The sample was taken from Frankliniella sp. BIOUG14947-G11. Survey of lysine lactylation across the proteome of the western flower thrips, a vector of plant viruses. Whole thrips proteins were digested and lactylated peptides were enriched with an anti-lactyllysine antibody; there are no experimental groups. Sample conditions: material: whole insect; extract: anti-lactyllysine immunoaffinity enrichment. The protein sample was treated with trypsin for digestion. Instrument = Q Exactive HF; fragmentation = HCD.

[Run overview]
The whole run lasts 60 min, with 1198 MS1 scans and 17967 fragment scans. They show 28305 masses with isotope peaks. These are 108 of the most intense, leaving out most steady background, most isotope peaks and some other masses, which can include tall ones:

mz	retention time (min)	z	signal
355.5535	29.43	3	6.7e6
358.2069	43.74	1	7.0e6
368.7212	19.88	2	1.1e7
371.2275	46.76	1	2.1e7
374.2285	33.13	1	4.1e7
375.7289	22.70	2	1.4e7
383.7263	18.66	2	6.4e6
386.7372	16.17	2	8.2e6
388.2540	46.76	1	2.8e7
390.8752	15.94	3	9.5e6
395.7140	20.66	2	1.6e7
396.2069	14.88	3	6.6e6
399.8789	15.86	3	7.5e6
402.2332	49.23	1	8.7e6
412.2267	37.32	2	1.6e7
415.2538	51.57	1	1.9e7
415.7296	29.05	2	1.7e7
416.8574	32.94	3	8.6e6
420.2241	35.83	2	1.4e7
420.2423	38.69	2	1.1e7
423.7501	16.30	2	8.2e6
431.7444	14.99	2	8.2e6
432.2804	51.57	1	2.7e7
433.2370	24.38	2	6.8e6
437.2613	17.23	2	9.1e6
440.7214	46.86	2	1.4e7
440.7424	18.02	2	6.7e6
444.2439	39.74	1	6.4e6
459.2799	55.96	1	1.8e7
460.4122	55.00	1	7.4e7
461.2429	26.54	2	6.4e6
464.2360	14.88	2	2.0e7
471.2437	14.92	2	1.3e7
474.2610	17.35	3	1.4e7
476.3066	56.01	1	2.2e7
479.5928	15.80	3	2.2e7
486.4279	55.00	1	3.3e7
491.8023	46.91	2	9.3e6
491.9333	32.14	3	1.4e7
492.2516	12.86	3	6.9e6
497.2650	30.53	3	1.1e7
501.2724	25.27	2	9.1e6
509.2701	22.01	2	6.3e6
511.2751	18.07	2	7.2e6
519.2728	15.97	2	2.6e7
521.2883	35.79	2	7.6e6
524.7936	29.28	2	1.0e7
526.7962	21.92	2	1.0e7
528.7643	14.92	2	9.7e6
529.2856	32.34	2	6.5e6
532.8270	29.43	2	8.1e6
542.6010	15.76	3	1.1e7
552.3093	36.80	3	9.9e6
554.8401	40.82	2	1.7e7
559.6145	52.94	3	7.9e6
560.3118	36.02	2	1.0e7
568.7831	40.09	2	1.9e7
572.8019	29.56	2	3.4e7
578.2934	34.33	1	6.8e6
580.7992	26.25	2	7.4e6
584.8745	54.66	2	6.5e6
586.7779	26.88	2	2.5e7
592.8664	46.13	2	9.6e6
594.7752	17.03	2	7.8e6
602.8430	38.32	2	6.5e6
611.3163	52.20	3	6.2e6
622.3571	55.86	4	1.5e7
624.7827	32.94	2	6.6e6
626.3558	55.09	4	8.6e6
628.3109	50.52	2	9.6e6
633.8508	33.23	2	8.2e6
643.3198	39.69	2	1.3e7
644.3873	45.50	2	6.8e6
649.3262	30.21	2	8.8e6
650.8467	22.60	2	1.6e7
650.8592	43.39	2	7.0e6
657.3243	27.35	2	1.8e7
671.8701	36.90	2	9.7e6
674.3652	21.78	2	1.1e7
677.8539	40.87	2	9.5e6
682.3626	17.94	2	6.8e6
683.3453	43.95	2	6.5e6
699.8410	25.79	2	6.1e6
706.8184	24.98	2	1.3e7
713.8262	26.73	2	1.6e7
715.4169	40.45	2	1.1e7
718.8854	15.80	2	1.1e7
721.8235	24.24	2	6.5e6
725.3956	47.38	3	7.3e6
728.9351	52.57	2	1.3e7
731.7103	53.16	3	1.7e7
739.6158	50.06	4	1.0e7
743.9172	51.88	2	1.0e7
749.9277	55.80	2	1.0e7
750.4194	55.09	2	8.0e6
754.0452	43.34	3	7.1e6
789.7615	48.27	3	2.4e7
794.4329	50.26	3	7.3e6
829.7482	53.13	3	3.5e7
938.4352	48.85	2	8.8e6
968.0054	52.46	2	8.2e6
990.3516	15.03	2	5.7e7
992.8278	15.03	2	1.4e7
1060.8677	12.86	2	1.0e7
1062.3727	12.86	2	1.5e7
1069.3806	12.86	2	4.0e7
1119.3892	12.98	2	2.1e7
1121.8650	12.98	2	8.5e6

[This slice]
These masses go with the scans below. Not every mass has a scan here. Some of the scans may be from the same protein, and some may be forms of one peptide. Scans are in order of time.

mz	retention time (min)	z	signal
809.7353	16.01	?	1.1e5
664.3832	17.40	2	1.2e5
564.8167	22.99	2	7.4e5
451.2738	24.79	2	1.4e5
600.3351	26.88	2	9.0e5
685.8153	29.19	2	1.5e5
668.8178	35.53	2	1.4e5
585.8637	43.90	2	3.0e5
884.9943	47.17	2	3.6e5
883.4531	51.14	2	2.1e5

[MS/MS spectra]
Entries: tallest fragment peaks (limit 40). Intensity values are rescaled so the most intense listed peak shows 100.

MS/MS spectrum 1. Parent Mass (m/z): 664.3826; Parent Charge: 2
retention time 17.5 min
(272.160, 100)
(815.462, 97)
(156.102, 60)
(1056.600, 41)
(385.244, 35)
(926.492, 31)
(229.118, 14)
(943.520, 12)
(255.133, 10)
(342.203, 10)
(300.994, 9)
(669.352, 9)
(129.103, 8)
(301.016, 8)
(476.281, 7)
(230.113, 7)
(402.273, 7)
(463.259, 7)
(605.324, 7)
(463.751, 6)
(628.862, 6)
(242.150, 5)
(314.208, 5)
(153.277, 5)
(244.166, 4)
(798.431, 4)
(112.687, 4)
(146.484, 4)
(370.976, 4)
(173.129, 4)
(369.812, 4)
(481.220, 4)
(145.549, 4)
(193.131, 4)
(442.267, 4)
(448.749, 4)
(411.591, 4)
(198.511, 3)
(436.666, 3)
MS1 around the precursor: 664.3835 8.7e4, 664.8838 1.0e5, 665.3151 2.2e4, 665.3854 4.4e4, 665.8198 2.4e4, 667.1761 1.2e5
Interpretation: AK(+72.02)LQPIESNKK [leaning]
From: LOW QUALITY PROTEIN: vitellogenin (LOC113214498, A0A6J1T7S5, Frankliniella occidentalis), if the peptide is right
Ion assignments:
(272.160, 100) b2
(815.462, 97) y7
(156.102, 60) unassigned
(1056.600, 41) y9
(385.244, 35) b3
(926.492, 31) y8-NH3
(229.118, 14) unassigned
(943.520, 12) y8
(255.133, 10) b2-NH3
(342.203, 10) unassigned
(300.994, 9) unassigned
(669.352, 9) internal PIESNK
(129.103, 8) y1-H2O
(301.016, 8) unassigned
(476.281, 7) y4
(230.113, 7) unassigned
(402.273, 7) unassigned
(463.259, 7) y8-H2O(2+)
(605.324, 7) y5
(463.751, 6) y8-NH3(2+)
(628.862, 6) y10(2+)
(242.150, 5) internal LQ
(314.208, 5) internal K(+72.02)L
(153.277, 5) unassigned
(244.166, 4) a2
(798.431, 4) y7-NH3
(112.687, 4) unassigned
(146.484, 4) unassigned
(370.976, 4) unassigned
(173.129, 4) unassigned
(369.812, 4) unassigned
(481.220, 4) unassigned
(145.549, 4) unassigned
(193.131, 4) unassigned
(442.267, 4) internal K(+72.02)LQ
(448.749, 4) unassigned
(411.591, 4) unassigned
(198.511, 3) unassigned
(436.666, 3) unassigned

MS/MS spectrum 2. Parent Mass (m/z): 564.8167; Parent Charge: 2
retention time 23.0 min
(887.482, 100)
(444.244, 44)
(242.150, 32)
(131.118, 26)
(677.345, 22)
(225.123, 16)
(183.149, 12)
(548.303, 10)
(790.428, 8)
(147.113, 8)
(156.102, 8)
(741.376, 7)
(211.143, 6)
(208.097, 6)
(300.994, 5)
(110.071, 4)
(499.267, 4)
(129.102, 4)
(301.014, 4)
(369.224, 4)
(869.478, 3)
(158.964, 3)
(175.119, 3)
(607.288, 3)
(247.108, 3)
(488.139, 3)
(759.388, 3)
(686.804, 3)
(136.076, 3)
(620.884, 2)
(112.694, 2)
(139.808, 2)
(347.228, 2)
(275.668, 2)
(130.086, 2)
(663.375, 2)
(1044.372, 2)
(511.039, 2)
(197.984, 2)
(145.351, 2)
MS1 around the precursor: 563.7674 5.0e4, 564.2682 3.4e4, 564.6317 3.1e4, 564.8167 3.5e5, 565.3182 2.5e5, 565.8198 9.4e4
Interpretation: LQPIESNK(+72.02)K [fairly confident]
From: LOW QUALITY PROTEIN: vitellogenin (LOC113214498, A0A6J1T7S5, Frankliniella occidentalis)
Ion assignments:
(887.482, 100) y7
(444.244, 44) y7(2+)
(242.150, 32) b2
(131.118, 26) unassigned
(677.345, 22) y5
(225.123, 16) b2-NH3
(183.149, 12) internal PI-CO
(548.303, 10) y4
(790.428, 8) y6
(147.113, 8) y1
(156.102, 8) unassigned
(741.376, 7) internal PIESNK(+72.02)
(211.143, 6) internal PI
(208.097, 6) unassigned
(300.994, 5) unassigned
(110.071, 4) unassigned
(499.267, 4) y8-H2O(2+)
(129.102, 4) y1-H2O
(301.014, 4) unassigned
(369.224, 4) unassigned
(869.478, 3) y7-H2O
(158.964, 3) unassigned
(175.119, 3) unassigned
(607.288, 3) unassigned
(247.108, 3) unassigned
(488.139, 3) unassigned
(759.388, 3) unassigned
(686.804, 3) unassigned
(136.076, 3) unassigned
(620.884, 2) unassigned
(112.694, 2) unassigned
(139.808, 2) unassigned
(347.228, 2) y2
(275.668, 2) unassigned
(130.086, 2) y1-NH3
(663.375, 2) unassigned
(1044.372, 2) unassigned
(511.039, 2) unassigned
(197.984, 2) unassigned
(145.351, 2) unassigned

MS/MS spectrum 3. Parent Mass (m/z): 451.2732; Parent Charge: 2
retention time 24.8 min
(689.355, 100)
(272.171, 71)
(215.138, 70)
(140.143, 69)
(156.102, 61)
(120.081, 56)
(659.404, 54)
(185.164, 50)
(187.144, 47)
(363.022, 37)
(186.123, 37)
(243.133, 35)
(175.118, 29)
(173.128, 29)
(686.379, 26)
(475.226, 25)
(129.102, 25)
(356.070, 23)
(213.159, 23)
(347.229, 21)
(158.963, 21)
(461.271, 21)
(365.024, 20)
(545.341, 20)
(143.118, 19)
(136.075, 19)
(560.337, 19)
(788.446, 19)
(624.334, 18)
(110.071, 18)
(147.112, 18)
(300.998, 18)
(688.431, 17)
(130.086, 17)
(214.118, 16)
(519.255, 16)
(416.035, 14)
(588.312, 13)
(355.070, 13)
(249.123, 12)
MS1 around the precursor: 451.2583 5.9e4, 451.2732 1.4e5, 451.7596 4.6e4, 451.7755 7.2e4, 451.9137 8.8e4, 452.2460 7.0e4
Interpretation: LEVVNK(+72.02)K [fairly confident]
From: AFG3-like protein 2 (LOC113212015, A0A6J1T421, Frankliniella occidentalis)
Ion assignments:
(689.355, 100) unassigned
(272.171, 71) unassigned
(215.138, 70) a2
(140.143, 69) unassigned
(156.102, 61) unassigned
(120.081, 56) unassigned
(659.404, 54) y5
(185.164, 50) unassigned
(187.144, 47) unassigned
(363.022, 37) unassigned
(186.123, 37) unassigned
(243.133, 35) b2
(175.118, 29) unassigned
(173.128, 29) unassigned
(686.379, 26) unassigned
(475.226, 25) unassigned
(129.102, 25) y1-H2O
(356.070, 23) unassigned
(213.159, 23) unassigned
(347.229, 21) y2
(158.963, 21) unassigned
(461.271, 21) y3
(365.024, 20) unassigned
(545.341, 20) unassigned
(143.118, 19) unassigned
(136.075, 19) unassigned
(560.337, 19) y4
(788.446, 19) y6
(624.334, 18) unassigned
(110.071, 18) unassigned
(147.112, 18) y1
(300.998, 18) unassigned
(688.431, 17) unassigned
(130.086, 17) y1-NH3
(214.118, 16) unassigned
(519.255, 16) unassigned
(416.035, 14) unassigned
(588.312, 13) unassigned
(355.070, 13) unassigned
(249.123, 12) unassigned

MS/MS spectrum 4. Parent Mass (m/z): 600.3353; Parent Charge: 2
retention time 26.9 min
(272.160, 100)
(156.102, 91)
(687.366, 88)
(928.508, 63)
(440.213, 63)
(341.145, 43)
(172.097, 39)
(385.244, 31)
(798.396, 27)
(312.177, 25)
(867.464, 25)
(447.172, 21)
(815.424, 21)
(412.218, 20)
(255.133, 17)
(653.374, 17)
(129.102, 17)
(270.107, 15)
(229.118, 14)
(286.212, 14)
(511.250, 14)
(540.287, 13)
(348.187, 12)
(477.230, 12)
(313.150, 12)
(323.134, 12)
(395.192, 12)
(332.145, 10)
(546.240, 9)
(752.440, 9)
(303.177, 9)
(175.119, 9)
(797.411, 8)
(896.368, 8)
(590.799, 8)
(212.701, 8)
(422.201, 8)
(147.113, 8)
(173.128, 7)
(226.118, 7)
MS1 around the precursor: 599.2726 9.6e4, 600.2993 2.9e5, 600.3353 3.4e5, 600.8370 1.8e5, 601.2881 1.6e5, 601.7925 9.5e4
Interpretation: AK(+72.02)LQPIESNK [fairly confident]
From: LOW QUALITY PROTEIN: vitellogenin (LOC113214498, A0A6J1T7S5, Frankliniella occidentalis)
Ion assignments:
(272.160, 100) b2
(156.102, 91) unassigned
(687.366, 88) y6
(928.508, 63) y8
(440.213, 63) unassigned
(341.145, 43) unassigned
(172.097, 39) unassigned
(385.244, 31) b3
(798.396, 27) y7-NH3
(312.177, 25) unassigned
(867.464, 25) unassigned
(447.172, 21) unassigned
(815.424, 21) y7
(412.218, 20) unassigned
(255.133, 17) b2-NH3
(653.374, 17) unassigned
(129.102, 17) y1-H2O
(270.107, 15) unassigned
(229.118, 14) unassigned
(286.212, 14) unassigned
(511.250, 14) unassigned
(540.287, 13) unassigned
(348.187, 12) y3
(477.230, 12) y4
(313.150, 12) unassigned
(323.134, 12) unassigned
(395.192, 12) unassigned
(332.145, 10) unassigned
(546.240, 9) unassigned
(752.440, 9) unassigned
(303.177, 9) unassigned
(175.119, 9) unassigned
(797.411, 8) y7-H2O
(896.368, 8) unassigned
(590.799, 8) unassigned
(212.701, 8) unassigned
(422.201, 8) unassigned
(147.113, 8) y1
(173.128, 7) unassigned
(226.118, 7) internal QP

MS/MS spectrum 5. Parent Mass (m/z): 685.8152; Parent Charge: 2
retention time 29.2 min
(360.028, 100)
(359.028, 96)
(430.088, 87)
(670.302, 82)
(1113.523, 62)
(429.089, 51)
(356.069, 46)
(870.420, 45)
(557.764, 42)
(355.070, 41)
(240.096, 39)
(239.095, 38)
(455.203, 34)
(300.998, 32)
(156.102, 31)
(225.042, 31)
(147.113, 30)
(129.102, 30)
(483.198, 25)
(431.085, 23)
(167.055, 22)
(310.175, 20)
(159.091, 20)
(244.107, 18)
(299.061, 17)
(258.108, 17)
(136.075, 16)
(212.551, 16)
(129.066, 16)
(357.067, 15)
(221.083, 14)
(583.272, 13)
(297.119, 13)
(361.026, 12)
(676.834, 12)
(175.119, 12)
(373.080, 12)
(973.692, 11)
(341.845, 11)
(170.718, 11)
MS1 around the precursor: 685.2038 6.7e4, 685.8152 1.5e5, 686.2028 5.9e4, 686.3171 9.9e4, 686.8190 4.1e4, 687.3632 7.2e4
Interpretation: EQGWK(+72.02)SGSEYK [fairly confident]
From: LOW QUALITY PROTEIN: vitellogenin (LOC113214498, A0A6J1T7S5, Frankliniella occidentalis)
Ion assignments:
(360.028, 100) unassigned
(359.028, 96) unassigned
(430.088, 87) unassigned
(670.302, 82) y6
(1113.523, 62) y9
(429.089, 51) unassigned
(356.069, 46) unassigned
(870.420, 45) y7
(557.764, 42) unassigned
(355.070, 41) unassigned
(240.096, 39) b2-H2O
(239.095, 38) unassigned
(455.203, 34) unassigned
(300.998, 32) unassigned
(156.102, 31) unassigned
(225.042, 31) unassigned
(147.113, 30) y1
(129.102, 30) y1-H2O
(483.198, 25) b4-H2O
(431.085, 23) unassigned
(167.055, 22) unassigned
(310.175, 20) y2
(159.091, 20) imm. W
(244.107, 18) unassigned
(299.061, 17) unassigned
(258.108, 17) b2
(136.075, 16) imm. Y
(212.551, 16) unassigned
(129.066, 16) unassigned
(357.067, 15) unassigned
(221.083, 14) unassigned
(583.272, 13) y5
(297.119, 13) b3-H2O
(361.026, 12) unassigned
(676.834, 12) unassigned
(175.119, 12) unassigned
(373.080, 12) unassigned
(973.692, 11) unassigned
(341.845, 11) unassigned
(170.718, 11) unassigned

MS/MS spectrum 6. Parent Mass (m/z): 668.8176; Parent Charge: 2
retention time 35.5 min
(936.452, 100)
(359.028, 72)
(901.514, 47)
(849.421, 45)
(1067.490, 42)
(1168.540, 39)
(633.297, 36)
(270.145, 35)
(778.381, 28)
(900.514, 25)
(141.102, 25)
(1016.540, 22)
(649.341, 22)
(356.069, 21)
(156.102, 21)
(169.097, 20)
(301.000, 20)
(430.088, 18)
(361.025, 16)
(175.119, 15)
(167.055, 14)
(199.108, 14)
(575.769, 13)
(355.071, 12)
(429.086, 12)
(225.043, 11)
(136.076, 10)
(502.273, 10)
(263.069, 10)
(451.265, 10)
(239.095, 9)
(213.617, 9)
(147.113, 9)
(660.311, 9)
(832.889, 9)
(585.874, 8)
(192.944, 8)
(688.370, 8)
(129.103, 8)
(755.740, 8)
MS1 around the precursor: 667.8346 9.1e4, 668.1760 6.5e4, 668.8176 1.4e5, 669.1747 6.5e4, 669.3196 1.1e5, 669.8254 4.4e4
Interpretation: APTMSAEFNNVR [confident]
From: LOW QUALITY PROTEIN: vitellogenin (LOC113214498, A0A6J1T7S5, Frankliniella occidentalis)
Ion assignments:
(936.452, 100) y8
(359.028, 72) unassigned
(901.514, 47) unassigned
(849.421, 45) y7
(1067.490, 42) y9
(1168.540, 39) y10
(633.297, 36) y11(2+)
(270.145, 35) b3
(778.381, 28) y6
(900.514, 25) unassigned
(141.102, 25) a2
(1016.540, 22) unassigned
(649.341, 22) y5
(356.069, 21) unassigned
(156.102, 21) unassigned
(169.097, 20) b2
(301.000, 20) unassigned
(430.088, 18) unassigned
(361.025, 16) unassigned
(175.119, 15) y1
(167.055, 14) unassigned
(199.108, 14) internal PT
(575.769, 13) y10-H2O(2+)
(355.071, 12) unassigned
(429.086, 12) unassigned
(225.043, 11) unassigned
(136.076, 10) unassigned
(502.273, 10) y4
(263.069, 10) unassigned
(451.265, 10) unassigned
(239.095, 9) unassigned
(213.617, 9) unassigned
(147.113, 9) unassigned
(660.311, 9) prec-NH3(2+)
(832.889, 9) unassigned
(585.874, 8) unassigned
(192.944, 8) unassigned
(688.370, 8) unassigned
(129.103, 8) unassigned
(755.740, 8) unassigned

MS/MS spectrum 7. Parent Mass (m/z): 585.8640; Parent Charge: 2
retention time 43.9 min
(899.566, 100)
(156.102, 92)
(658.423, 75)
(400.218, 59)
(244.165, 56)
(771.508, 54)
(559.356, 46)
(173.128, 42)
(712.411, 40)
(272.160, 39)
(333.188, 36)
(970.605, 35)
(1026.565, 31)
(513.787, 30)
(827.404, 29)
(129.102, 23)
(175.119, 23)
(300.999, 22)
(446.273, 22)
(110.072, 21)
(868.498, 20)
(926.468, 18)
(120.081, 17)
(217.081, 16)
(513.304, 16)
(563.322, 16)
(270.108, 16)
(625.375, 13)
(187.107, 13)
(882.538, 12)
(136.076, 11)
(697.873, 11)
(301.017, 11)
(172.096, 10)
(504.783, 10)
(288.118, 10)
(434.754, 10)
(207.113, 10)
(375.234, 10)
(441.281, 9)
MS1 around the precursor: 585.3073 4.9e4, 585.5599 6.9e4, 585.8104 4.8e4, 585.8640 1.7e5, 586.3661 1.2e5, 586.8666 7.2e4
Interpretation: K(+72.02)AQIVLIASR [fairly confident]
From: LOW QUALITY PROTEIN: vitellogenin (LOC113214498, A0A6J1T7S5, Frankliniella occidentalis)
Ion assignments:
(899.566, 100) y8
(156.102, 92) unassigned
(658.423, 75) y6
(400.218, 59) b3
(244.165, 56) a2
(771.508, 54) y7
(559.356, 46) y5
(173.128, 42) a1
(712.411, 40) unassigned
(272.160, 39) b2
(333.188, 36) y3
(970.605, 35) y9
(1026.565, 31) unassigned
(513.787, 30) unassigned
(827.404, 29) unassigned
(129.102, 23) unassigned
(175.119, 23) y1
(300.999, 22) unassigned
(446.273, 22) y4
(110.072, 21) unassigned
(868.498, 20) unassigned
(926.468, 18) unassigned
(120.081, 17) unassigned
(217.081, 16) unassigned
(513.304, 16) b4
(563.322, 16) unassigned
(270.108, 16) unassigned
(625.375, 13) unassigned
(187.107, 13) unassigned
(882.538, 12) y8-NH3
(136.076, 11) unassigned
(697.873, 11) unassigned
(301.017, 11) unassigned
(172.096, 10) unassigned
(504.783, 10) unassigned
(288.118, 10) unassigned
(434.754, 10) unassigned
(207.113, 10) unassigned
(375.234, 10) unassigned
(441.281, 9) y8-H2O(2+)

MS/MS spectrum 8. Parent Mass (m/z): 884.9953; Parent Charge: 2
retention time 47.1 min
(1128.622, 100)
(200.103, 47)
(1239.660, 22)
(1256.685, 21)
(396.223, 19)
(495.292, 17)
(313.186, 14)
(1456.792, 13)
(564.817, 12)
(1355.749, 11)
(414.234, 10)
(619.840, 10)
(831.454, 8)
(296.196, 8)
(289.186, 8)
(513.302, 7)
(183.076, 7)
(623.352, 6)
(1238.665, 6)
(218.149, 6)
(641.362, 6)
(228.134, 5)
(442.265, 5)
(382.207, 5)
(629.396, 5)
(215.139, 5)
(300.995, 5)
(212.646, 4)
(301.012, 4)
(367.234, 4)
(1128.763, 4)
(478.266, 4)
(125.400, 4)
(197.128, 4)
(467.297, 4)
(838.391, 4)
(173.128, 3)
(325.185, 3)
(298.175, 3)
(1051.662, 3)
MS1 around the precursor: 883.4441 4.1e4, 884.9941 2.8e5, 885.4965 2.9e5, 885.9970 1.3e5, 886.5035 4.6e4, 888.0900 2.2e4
Interpretation: AQLTVQPK(+72.02)SDNLLAAK [fairly confident]
From: LOW QUALITY PROTEIN: vitellogenin (LOC113214498, A0A6J1T7S5, Frankliniella occidentalis)
Ion assignments:
(1128.622, 100) y10
(200.103, 47) b2
(1239.660, 22) y11-NH3
(1256.685, 21) y11
(396.223, 19) b4-H2O
(495.292, 17) b5-H2O
(313.186, 14) b3
(1456.792, 13) y13
(564.817, 12) y10(2+)
(1355.749, 11) y12
(414.234, 10) b4
(619.840, 10) y11-H2O(2+)
(831.454, 8) y8
(296.196, 8) unassigned
(289.186, 8) y3
(513.302, 7) b5
(183.076, 7) b2-NH3
(623.352, 6) b6-H2O
(1238.665, 6) y11-H2O
(218.149, 6) y2
(641.362, 6) b6
(228.134, 5) internal VQ
(442.265, 5) internal QLTV
(382.207, 5) unassigned
(629.396, 5) y6
(215.139, 5) internal LT
(300.995, 5) unassigned
(212.646, 4) unassigned
(301.012, 4) unassigned
(367.234, 4) unassigned
(1128.763, 4) unassigned
(478.266, 4) unassigned
(125.400, 4) unassigned
(197.128, 4) internal LT-H2O
(467.297, 4) unassigned
(838.391, 4) unassigned
(173.128, 3) unassigned
(325.185, 3) internal VQP
(298.175, 3) internal PK(+72.02)
(1051.662, 3) unassigned

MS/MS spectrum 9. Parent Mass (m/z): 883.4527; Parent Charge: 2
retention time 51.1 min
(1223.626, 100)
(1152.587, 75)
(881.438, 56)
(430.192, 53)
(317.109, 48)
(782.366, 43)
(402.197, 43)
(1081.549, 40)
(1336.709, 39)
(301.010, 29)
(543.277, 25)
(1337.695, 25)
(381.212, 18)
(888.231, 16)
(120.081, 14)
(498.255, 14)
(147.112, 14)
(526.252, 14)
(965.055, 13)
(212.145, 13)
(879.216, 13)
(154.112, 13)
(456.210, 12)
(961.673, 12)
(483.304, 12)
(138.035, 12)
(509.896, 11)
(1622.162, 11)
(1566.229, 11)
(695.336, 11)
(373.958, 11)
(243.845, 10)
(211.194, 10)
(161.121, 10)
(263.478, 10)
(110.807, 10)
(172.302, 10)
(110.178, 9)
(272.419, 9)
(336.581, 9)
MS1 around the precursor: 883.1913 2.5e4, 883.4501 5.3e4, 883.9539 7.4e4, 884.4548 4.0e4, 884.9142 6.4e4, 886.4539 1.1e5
Interpretation: SDNLLAAK(+72.02)VSNAEYAK [fairly confident]
From: LOW QUALITY PROTEIN: vitellogenin (LOC113214498, A0A6J1T7S5, Frankliniella occidentalis)
Ion assignments:
(1223.626, 100) y11
(1152.587, 75) y10
(881.438, 56) y8
(430.192, 53) b4
(317.109, 48) b3
(782.366, 43) y7
(402.197, 43) a4
(1081.549, 40) y9
(1336.709, 39) y12
(301.010, 29) unassigned
(543.277, 25) b5
(1337.695, 25) unassigned
(381.212, 18) y3
(888.231, 16) unassigned
(120.081, 14) unassigned
(498.255, 14) unassigned
(147.112, 14) y1
(526.252, 14) b5-NH3
(965.055, 13) unassigned
(212.145, 13) unassigned
(879.216, 13) unassigned
(154.112, 13) unassigned
(456.210, 12) unassigned
(961.673, 12) unassigned
(483.304, 12) unassigned
(138.035, 12) unassigned
(509.896, 11) unassigned
(1622.162, 11) unassigned
(1566.229, 11) unassigned
(695.336, 11) y6
(373.958, 11) unassigned
(243.845, 10) unassigned
(211.194, 10) unassigned
(161.121, 10) unassigned
(263.478, 10) unassigned
(110.807, 10) unassigned
(172.302, 10) unassigned
(110.178, 9) unassigned
(272.419, 9) unassigned
(336.581, 9) unassigned

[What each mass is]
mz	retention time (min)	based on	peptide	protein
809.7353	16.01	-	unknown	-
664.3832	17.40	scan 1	AK(+72.02)LQPIESNKK (uncertain)	LOW QUALITY PROTEIN: vitellogenin (A0A6J1T7S5), if the peptide is right
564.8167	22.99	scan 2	LQPIESNK(+72.02)K	LOW QUALITY PROTEIN: vitellogenin (A0A6J1T7S5)
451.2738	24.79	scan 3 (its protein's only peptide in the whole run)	LEVVNK(+72.02)K	AFG3-like protein 2 (A0A6J1T421) (rests on one peptide)
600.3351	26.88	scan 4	AK(+72.02)LQPIESNK	LOW QUALITY PROTEIN: vitellogenin (A0A6J1T7S5)
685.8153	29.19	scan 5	EQGWK(+72.02)SGSEYK	LOW QUALITY PROTEIN: vitellogenin (A0A6J1T7S5)
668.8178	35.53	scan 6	APTMSAEFNNVR	LOW QUALITY PROTEIN: vitellogenin (A0A6J1T7S5)
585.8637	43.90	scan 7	K(+72.02)AQIVLIASR	LOW QUALITY PROTEIN: vitellogenin (A0A6J1T7S5)
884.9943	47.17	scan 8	AQLTVQPK(+72.02)SDNLLAAK	LOW QUALITY PROTEIN: vitellogenin (A0A6J1T7S5)
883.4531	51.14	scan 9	SDNLLAAK(+72.02)VSNAEYAK	LOW QUALITY PROTEIN: vitellogenin (A0A6J1T7S5)

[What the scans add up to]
- Scans 2, 4, 5, 6, 7, 8 and 9: 7 peptides of LOW QUALITY PROTEIN: vitellogenin (LOC113214498, A0A6J1T7S5, Frankliniella occidentalis). These scans cover residues 18-28, 53-76, 1201-1220 and 1625-1636 of its 2017 residues. Scan 1 may belong here too.